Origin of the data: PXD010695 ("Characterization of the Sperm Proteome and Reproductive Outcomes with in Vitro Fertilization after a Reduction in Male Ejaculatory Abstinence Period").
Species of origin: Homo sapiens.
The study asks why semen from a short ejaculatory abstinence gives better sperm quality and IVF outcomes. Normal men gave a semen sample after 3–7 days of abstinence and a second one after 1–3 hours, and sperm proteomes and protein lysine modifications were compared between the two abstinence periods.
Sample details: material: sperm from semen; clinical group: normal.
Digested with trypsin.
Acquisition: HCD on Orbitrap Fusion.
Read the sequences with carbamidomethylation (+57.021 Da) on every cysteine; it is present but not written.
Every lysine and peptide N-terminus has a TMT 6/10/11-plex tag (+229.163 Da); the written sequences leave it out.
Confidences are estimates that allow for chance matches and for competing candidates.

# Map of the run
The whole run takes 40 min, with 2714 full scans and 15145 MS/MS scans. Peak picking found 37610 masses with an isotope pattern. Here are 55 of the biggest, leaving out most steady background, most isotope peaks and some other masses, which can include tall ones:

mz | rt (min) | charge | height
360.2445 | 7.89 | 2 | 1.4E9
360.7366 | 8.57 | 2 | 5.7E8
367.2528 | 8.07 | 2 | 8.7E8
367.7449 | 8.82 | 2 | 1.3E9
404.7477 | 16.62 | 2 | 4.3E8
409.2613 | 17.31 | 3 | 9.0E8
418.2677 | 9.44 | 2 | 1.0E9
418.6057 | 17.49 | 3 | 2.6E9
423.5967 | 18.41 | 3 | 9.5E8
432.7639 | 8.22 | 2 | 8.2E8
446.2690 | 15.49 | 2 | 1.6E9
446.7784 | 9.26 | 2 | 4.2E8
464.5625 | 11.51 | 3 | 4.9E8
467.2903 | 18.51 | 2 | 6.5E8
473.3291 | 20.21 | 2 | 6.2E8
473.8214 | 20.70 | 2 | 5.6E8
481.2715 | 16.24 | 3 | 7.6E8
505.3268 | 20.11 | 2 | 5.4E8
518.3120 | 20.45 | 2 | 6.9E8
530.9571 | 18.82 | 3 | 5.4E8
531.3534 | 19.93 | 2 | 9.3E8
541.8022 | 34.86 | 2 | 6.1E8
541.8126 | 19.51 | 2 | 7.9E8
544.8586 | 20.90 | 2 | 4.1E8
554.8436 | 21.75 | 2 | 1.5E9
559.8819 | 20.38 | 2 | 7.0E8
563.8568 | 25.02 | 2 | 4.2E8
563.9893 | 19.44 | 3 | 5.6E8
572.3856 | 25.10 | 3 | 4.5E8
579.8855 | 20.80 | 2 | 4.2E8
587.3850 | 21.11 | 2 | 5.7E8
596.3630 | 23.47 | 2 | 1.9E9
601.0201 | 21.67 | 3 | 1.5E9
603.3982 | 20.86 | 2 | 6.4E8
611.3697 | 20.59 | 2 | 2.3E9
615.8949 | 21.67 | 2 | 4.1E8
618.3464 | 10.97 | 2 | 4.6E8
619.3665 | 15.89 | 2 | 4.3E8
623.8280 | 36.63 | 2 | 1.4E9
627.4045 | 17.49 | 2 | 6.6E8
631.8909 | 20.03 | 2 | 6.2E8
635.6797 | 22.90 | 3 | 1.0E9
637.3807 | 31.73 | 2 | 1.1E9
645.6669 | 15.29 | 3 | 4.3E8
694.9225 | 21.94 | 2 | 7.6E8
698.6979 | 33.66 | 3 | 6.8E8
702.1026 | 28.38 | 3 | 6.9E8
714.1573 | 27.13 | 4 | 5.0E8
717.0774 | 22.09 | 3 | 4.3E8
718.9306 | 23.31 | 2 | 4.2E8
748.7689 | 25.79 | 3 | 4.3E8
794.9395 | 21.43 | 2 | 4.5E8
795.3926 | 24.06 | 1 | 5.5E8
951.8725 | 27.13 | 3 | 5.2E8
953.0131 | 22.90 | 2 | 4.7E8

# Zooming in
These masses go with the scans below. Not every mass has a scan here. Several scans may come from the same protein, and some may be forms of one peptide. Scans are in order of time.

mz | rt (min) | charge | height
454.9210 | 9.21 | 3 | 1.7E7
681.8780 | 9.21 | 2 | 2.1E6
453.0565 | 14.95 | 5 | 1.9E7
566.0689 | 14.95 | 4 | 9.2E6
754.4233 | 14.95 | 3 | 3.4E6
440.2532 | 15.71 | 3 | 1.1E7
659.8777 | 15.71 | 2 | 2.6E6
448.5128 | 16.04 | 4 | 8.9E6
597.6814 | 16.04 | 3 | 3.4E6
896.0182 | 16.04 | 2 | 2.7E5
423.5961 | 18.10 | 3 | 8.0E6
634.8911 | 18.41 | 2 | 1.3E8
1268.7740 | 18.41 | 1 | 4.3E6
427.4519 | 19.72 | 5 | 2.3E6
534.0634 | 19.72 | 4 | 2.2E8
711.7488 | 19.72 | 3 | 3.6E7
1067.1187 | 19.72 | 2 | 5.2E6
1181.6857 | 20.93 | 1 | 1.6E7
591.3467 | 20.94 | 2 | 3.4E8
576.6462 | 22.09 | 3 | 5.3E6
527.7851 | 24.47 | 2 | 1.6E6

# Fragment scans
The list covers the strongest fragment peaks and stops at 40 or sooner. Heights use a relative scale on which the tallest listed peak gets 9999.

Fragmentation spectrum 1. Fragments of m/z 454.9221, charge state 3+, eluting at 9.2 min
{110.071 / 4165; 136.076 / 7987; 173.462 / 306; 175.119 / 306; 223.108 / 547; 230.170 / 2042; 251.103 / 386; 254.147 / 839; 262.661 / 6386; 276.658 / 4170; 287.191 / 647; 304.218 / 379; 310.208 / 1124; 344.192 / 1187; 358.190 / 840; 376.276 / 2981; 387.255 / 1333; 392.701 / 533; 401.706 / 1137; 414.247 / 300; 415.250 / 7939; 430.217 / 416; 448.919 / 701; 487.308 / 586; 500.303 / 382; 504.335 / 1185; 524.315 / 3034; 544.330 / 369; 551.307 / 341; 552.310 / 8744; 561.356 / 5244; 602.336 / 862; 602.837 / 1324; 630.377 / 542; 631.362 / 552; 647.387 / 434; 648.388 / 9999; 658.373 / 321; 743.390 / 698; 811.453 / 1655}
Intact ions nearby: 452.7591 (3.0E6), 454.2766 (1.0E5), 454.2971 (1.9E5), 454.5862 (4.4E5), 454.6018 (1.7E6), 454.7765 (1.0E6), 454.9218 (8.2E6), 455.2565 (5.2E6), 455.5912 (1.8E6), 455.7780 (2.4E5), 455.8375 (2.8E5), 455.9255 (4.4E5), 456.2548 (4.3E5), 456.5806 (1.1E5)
Fragment assignments:
376.276 y1
504.335 y2
561.356 y3
648.388 y4
811.453 y5
287.191 b1
415.250 b2
552.310 b3
276.658 b3^2
358.190 b4^2
401.706 b5^2
430.217 b6^2
487.308 y2-NH3
544.330 y3-NH3
630.377 y4-H2O
631.362 y4-NH3
392.701 b5-H2O^2
387.255 a2
524.315 a3
448.919 prec-H2O^3
223.108 internal YS-CO
251.103 internal YS
110.071 immonium H
136.076 immonium Y
230.170 tag ion
Likeliest peptide: GQHYSGQK
Confidence: 99%
Protein: Semenogelin-1 (SEMG1, P04279)

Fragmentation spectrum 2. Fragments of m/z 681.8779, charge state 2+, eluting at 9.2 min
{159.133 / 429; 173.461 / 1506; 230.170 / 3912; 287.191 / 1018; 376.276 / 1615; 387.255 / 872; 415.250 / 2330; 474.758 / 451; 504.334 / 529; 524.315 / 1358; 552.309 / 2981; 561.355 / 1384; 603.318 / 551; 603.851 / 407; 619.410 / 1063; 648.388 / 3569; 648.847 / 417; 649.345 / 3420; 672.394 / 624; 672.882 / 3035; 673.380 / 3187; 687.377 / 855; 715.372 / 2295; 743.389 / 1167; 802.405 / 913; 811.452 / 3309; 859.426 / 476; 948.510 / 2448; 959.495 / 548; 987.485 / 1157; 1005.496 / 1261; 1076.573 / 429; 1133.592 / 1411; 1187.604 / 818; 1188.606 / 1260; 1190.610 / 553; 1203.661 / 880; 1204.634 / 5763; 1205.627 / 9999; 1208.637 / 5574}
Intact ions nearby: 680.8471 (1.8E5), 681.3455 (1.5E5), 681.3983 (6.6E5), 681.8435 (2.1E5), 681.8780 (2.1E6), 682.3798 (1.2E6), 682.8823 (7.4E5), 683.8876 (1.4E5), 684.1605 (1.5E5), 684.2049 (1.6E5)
Same neutral mass as scan 1, at another charge and at about the same time. Recurring here: scan 1's b1, b2, b3, y1, y2, y3, y4 and y5.
Fragment assignments:
376.276 y1
504.334 y2
561.355 y3
648.388 y4
811.452 y5
948.510 y6
474.758 y6^2
1076.573 y7
287.191 b1
415.250 b2
552.309 b3
715.372 b4
802.405 b5
859.426 b6
987.485 b7
387.255 a2
524.315 a3
687.377 a4
959.495 a7
230.170 tag ion
Likeliest peptide: GQHYSGQK
Confidence: 99%
Protein: Semenogelin-1 (SEMG1, P04279)

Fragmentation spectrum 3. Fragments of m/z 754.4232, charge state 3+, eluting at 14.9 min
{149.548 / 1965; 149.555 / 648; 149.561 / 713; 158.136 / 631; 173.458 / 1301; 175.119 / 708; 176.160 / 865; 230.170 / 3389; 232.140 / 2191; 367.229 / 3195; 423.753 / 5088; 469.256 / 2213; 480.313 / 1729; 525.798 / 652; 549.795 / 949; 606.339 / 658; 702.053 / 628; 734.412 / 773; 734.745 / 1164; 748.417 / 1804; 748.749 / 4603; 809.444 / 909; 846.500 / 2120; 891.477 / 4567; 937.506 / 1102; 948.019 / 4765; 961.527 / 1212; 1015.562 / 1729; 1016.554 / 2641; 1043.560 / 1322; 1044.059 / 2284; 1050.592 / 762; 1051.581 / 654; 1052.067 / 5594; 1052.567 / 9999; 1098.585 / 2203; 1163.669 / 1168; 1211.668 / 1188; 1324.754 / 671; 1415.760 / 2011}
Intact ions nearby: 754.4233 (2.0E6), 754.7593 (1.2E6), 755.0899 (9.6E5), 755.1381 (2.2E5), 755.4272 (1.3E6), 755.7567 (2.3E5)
Fragment assignments:
175.119 y1
232.140 y2
846.500 y5
423.753 y5^2
961.527 y6
1098.585 y7
549.795 y7^2
1211.668 y8
606.339 y8^2
1324.754 y9
891.477 y14^2
948.019 y15^2
367.229 b1
480.313 b2
809.444 b6
937.506 b7
469.256 b7^2
1050.592 b8
525.798 b8^2
1163.669 b9
1415.760 b11
1015.562 b14^2
748.417 prec-H2O^3
748.749 prec-NH3^3
230.170 tag ion
Likeliest peptide: HLGGSQQLLHN[Deamidated]KQEGR
Confidence: 99%
Protein: Semenogelin-1 (SEMG1, P04279)

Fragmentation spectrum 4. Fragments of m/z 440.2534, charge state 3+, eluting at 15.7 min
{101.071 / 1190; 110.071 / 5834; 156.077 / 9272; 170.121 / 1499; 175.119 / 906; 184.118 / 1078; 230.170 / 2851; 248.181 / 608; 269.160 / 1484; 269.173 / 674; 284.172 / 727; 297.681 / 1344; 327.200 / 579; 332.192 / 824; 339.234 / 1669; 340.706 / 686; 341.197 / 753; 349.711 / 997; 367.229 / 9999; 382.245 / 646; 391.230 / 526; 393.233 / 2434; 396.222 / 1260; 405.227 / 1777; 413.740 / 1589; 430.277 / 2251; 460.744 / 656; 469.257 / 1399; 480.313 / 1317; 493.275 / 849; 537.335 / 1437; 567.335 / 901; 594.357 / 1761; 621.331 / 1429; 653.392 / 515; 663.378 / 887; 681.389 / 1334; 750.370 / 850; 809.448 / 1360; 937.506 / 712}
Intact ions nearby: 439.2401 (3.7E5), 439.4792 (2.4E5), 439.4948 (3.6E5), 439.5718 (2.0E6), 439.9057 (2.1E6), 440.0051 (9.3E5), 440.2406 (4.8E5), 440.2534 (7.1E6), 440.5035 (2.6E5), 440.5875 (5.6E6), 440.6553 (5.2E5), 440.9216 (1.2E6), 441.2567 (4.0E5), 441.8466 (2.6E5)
Compared with scan 3, the neutral mass is about 942.51 Da lighter. The peaks in common include scan 3's b1, b2, b6, b7 and b7^2. Shifted by that mass: that scan's y7 to 156.077 (y1 here), y8 to 269.160 (y2 here), y9 to 382.245 (y3 here).
Fragment assignments:
156.077 y1
269.160 y2
382.245 y3
367.229 b1
184.118 b1^2
480.313 b2
537.335 b3
269.173 b3^2
594.357 b4
297.681 b4^2
681.389 b5
341.197 b5^2
809.448 b6
405.227 b6^2
937.506 b7
469.257 b7^2
493.275 y4-NH3
621.331 y5-NH3
663.378 b5-H2O
332.192 b5-H2O^2
396.222 b6-H2O^2
460.744 b7-NH3^2
339.234 a1
653.392 a5
101.071 immonium Q
110.071 immonium H
230.170 tag ion
Likeliest peptide: HLGGSQQLLH
Confidence: 99%
Protein: Semenogelin-1 (SEMG1, P04279)

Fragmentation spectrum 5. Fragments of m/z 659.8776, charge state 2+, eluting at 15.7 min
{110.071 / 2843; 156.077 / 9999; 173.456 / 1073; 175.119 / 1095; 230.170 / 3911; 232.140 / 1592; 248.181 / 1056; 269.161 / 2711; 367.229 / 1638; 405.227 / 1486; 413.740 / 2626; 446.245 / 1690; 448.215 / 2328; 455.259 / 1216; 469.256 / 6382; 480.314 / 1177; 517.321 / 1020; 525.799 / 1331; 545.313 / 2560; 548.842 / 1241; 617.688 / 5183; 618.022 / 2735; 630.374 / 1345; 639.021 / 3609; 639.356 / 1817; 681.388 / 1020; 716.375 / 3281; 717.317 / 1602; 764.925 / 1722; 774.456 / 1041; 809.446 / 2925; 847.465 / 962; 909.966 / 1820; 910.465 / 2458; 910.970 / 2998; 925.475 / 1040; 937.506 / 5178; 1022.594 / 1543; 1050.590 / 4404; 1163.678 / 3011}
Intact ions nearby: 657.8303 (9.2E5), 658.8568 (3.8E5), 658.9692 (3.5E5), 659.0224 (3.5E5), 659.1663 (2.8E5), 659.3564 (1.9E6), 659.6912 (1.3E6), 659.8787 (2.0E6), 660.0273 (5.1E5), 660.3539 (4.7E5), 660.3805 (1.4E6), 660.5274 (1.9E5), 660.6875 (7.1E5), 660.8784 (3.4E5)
The same neutral mass as scan 4, at another charge and at about the same time. The peaks in common include that scan's b2, b5, b6, b6^2, b7, b7^2, y1 and y2.
Fragment assignments:
156.077 y1
269.161 y2
367.229 b1
480.314 b2
681.388 b5
809.446 b6
405.227 b6^2
937.506 b7
469.256 b7^2
1050.590 b8
525.799 b8^2
1163.678 b9
1022.594 a8
110.071 immonium H
230.170 tag ion
Likeliest peptide: HLGGSQQLLH
Confidence: 99%
Protein: Semenogelin-1 (SEMG1, P04279)

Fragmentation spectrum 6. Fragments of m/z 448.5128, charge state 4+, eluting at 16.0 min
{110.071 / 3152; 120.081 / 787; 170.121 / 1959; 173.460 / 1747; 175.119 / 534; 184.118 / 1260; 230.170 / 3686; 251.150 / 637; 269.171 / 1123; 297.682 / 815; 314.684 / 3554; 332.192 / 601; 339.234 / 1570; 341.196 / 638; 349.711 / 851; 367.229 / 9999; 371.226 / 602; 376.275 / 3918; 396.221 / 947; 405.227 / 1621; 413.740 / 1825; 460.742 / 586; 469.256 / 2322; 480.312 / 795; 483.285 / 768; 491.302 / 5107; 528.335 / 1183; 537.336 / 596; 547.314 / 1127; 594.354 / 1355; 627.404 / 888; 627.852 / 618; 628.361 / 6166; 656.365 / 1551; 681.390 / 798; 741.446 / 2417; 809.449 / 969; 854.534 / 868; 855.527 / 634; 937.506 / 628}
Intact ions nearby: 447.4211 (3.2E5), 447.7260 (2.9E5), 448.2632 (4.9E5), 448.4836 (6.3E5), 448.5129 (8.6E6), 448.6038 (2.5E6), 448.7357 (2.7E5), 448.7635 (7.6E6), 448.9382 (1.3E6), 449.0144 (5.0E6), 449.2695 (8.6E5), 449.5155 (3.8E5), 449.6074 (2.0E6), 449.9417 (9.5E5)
Against scan 3, the neutral mass is about 470.23 Da lighter. Shared peaks include scan 3's b1, b2, b6, b7 and b7^2. Shifted by that mass, divided by the ion's charge: that scan's y5 to 376.275 (y1 here), y6 to 491.302 (y2 here), y7 to 628.361 (y3 here), y7^2 to 314.684 (y3^2 here), y8 to 741.446 (y4 here).
Fragment assignments:
376.275 y1
491.302 y2
628.361 y3
314.684 y3^2
741.446 y4
371.226 y4^2
854.534 y5
627.852 y9^2
656.365 y10^2
367.229 b1
184.118 b1^2
480.312 b2
537.336 b3
269.171 b3^2
594.354 b4
297.682 b4^2
681.390 b5
341.196 b5^2
809.449 b6
405.227 b6^2
937.506 b7
469.256 b7^2
483.285 y6-NH3^2
547.314 y7-NH3^2
332.192 b5-H2O^2
396.221 b6-H2O^2
460.742 b7-NH3^2
339.234 a1
251.150 internal LH
110.071 immonium H
230.170 tag ion
Likeliest peptide: HLGGSQQLLHN[Deamidated]K
Confidence: 99%
Protein: Semenogelin-1 (SEMG1, P04279)

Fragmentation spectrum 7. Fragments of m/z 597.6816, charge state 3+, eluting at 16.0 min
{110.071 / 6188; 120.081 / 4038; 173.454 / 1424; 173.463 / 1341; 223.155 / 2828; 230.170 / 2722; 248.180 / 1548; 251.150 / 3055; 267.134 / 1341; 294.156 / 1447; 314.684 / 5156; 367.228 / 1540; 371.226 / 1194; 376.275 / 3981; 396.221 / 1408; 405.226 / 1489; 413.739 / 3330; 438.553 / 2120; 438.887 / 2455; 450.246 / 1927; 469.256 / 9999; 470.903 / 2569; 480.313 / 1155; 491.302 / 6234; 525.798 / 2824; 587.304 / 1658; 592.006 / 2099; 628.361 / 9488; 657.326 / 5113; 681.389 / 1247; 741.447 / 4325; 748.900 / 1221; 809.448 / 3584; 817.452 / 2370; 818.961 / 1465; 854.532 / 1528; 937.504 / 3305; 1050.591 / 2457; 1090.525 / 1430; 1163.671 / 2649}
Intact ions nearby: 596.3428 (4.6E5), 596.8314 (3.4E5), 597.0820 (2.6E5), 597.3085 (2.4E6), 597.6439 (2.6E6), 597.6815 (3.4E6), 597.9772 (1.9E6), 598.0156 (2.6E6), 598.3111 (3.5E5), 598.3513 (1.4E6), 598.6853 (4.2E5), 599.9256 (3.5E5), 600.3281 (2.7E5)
Same neutral mass as scan 6, at another charge and at about the same time. Recurring here: scan 6's b7^2, y1, y2, y3, y3^2, y4, y4^2 and y5.
Fragment assignments:
376.275 y1
491.302 y2
628.361 y3
314.684 y3^2
741.447 y4
371.226 y4^2
854.532 y5
367.228 b1
480.313 b2
681.389 b5
809.448 b6
405.226 b6^2
937.504 b7
469.256 b7^2
1050.591 b8
525.798 b8^2
1163.671 b9
396.221 b6-H2O^2
592.006 prec-NH3^3
223.155 internal LH-CO
251.150 internal LH
110.071 immonium H
230.170 tag ion
Likeliest peptide: HLGGSQQLLHN[Deamidated]K
Confidence: 99%
Protein: Semenogelin-1 (SEMG1, P04279)

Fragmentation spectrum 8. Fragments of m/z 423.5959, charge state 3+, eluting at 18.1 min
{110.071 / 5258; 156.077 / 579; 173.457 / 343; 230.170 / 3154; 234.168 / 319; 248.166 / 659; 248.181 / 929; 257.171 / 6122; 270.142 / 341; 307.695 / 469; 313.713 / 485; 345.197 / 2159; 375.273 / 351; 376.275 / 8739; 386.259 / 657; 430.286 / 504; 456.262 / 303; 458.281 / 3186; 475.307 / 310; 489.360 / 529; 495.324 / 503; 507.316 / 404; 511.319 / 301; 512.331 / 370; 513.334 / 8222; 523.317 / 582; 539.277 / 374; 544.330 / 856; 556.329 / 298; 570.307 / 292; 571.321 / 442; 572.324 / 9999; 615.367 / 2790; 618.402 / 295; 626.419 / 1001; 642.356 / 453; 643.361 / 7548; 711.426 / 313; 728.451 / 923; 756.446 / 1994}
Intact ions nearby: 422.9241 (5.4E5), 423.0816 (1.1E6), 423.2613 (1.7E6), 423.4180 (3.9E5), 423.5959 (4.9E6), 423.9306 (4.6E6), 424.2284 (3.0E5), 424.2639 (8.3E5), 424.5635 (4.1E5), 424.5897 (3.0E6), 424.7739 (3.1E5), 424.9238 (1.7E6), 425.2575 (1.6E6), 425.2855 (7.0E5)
Fragment assignments:
376.275 y1
513.334 y2
257.171 y2^2
626.419 y3
313.713 y3^2
345.197 b1
458.281 b2
572.324 b3
643.361 b4
756.446 b5
495.324 y2-H2O
430.286 a2
544.330 a3
615.367 a4
728.451 a5
110.071 immonium H
230.170 tag ion
Likeliest peptide: DLNALHK
Confidence: 99%
Protein: Semenogelin-1 (SEMG1, P04279) (or a close relative)

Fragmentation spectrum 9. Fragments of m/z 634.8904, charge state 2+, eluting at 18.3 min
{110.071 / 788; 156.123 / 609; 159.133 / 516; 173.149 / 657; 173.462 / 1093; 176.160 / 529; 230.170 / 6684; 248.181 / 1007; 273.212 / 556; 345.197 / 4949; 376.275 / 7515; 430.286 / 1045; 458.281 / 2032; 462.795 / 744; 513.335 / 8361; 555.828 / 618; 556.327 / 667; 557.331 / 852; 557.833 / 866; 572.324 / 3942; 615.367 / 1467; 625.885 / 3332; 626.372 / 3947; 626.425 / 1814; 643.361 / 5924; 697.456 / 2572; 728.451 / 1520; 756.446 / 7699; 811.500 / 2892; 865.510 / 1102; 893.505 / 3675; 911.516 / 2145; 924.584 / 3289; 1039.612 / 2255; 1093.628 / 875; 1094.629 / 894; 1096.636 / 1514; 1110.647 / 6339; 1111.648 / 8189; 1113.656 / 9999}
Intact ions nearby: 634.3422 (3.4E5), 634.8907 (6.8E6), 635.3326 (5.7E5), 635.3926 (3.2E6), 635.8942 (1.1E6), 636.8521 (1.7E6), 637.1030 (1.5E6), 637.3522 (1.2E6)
Same neutral mass as scan 8, at another charge and at about the same time. The peaks in common include that scan's b1, b2, b3, b4, b5, y1, y2 and y3.
Fragment assignments:
376.275 y1
513.335 y2
626.425 y3
697.456 y4
811.500 y5
924.584 y6
462.795 y6^2
345.197 b1
458.281 b2
572.324 b3
643.361 b4
756.446 b5
893.505 b6
430.286 a2
615.367 a4
728.451 a5
865.510 a6
625.885 prec-H2O^2
626.372 prec-NH3^2
110.071 immonium H
230.170 tag ion
Likeliest peptide: DLNALHK
Confidence: 99%
Protein: Semenogelin-1 (SEMG1, P04279) (or a close relative)

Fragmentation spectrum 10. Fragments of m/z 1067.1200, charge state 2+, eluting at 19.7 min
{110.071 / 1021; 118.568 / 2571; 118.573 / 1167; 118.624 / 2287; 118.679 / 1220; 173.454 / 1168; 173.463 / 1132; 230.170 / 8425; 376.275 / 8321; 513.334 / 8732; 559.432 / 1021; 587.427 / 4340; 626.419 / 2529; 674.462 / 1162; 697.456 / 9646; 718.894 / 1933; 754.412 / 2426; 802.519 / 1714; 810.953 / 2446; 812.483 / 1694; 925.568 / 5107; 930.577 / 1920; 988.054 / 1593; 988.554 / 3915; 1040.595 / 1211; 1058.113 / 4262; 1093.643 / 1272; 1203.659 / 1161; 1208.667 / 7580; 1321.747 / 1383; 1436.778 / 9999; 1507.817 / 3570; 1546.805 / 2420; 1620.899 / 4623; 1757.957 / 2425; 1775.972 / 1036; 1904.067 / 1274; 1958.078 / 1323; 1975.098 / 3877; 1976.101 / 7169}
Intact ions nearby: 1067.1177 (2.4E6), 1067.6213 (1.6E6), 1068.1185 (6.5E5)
Relative to scan 9, this peptide measures about 864.46 Da heavier. The peaks in common include scan 9's y1, y2, y3 and y4. Moved by the same mass: that scan's b3 to 1436.778 (b8 here), b4 to 1507.817 (b9 here), b5 to 1620.899 (b10 here), b6 to 1757.957 (b11 here).
Fragment assignments:
376.275 y1
513.334 y2
626.419 y3
697.456 y4
812.483 y5
925.568 y6
1040.595 y7
1203.659 y8
1546.805 y11
587.427 b1
674.462 b2
802.519 b3
930.577 b4
1093.643 b5
1208.667 b6
1321.747 b7
1436.778 b8
718.894 b8^2
1507.817 b9
754.412 b9^2
1620.899 b10
810.953 b10^2
1757.957 b11
559.432 a1
1058.113 prec-H2O^2
110.071 immonium H
230.170 tag ion
Likeliest peptide: KSQQYDLN[Deamidated]ALHK
Confidence: 99%
Protein: Semenogelin-1 (SEMG1, P04279) (or a close relative)

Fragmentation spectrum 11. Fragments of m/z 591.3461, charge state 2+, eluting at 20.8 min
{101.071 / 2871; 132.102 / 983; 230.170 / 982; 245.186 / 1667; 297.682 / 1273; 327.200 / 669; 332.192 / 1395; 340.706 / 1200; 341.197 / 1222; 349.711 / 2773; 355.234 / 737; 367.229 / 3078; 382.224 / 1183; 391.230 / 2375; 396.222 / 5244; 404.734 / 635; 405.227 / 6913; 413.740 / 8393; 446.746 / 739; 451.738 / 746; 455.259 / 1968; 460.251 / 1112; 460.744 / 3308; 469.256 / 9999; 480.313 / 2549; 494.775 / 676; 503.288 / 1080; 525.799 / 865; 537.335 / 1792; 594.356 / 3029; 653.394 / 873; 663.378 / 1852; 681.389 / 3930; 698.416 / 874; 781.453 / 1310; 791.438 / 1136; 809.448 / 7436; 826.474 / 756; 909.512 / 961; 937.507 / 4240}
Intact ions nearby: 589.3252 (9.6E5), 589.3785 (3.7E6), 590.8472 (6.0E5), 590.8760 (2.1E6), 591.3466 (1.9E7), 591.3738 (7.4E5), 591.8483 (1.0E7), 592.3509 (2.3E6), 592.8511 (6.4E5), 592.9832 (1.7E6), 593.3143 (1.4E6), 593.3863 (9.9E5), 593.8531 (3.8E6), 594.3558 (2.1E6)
Against scan 4, this peptide measures about 137.06 Da lighter. Shared peaks include scan 4's b4, b4^2, b5, b5^2, b6, b6^2, b7 and b7^2. Moved by the same mass: that scan's y2 to 132.102 (y1 here), y3 to 245.186 (y2 here).
Fragment assignments:
132.102 y1
245.186 y2
367.229 b1
480.313 b2
537.335 b3
594.356 b4
297.682 b4^2
681.389 b5
341.197 b5^2
809.448 b6
405.227 b6^2
937.507 b7
469.256 b7^2
525.799 b8^2
355.234 y3-H2O
663.378 b5-H2O
332.192 b5-H2O^2
791.438 b6-H2O
396.222 b6-H2O^2
460.251 b7-H2O^2
460.744 b7-NH3^2
653.394 a5
781.453 a6
909.512 a7
101.071 immonium Q
230.170 tag ion
Likeliest peptide: HLGGSQQLL
Confidence: 99%
Protein: Semenogelin-1 (SEMG1, P04279) (or a close relative)

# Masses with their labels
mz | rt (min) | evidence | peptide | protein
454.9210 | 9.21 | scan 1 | GQHYSGQK | SEMG1
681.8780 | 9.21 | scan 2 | GQHYSGQK | SEMG1
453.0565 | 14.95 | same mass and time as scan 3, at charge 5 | HLGGSQQLLHN[Deamidated]KQEGR | SEMG1
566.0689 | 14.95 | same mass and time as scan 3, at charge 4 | HLGGSQQLLHN[Deamidated]KQEGR | SEMG1
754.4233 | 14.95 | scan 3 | HLGGSQQLLHN[Deamidated]KQEGR | SEMG1
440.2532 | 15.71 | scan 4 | HLGGSQQLLH | SEMG1
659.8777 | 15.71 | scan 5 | HLGGSQQLLH | SEMG1
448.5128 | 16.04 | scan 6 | HLGGSQQLLHN[Deamidated]K | SEMG1
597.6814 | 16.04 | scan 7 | HLGGSQQLLHN[Deamidated]K | SEMG1
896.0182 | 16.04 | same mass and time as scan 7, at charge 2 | HLGGSQQLLHN[Deamidated]K | SEMG1
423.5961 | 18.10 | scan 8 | DLNALHK | SEMG1 (or a close relative)
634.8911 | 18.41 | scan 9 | DLNALHK | SEMG1 (or a close relative)
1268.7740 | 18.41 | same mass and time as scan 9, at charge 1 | DLNALHK | SEMG1 (or a close relative)
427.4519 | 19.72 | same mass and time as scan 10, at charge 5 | KSQQYDLN[Deamidated]ALHK | SEMG1 (or a close relative)
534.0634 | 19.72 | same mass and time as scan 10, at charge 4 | KSQQYDLN[Deamidated]ALHK | SEMG1 (or a close relative)
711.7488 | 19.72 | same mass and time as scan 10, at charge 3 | KSQQYDLN[Deamidated]ALHK | SEMG1 (or a close relative)
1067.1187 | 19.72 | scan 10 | KSQQYDLN[Deamidated]ALHK | SEMG1 (or a close relative)
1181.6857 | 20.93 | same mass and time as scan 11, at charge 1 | HLGGSQQLL | SEMG1 (or a close relative)
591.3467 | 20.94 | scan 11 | HLGGSQQLL | SEMG1 (or a close relative)
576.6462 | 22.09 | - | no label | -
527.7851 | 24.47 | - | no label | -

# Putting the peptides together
- Scans 1, 2, 3, 4, 5, 6, 7, 8, 9, 10 and 11: 7 peptides of Semenogelin-1 (SEMG1, P04279). These scans cover residues 45-52, 81-92 and 99-114 of its 462 residues. 3 of the peptides could also come from a close relative.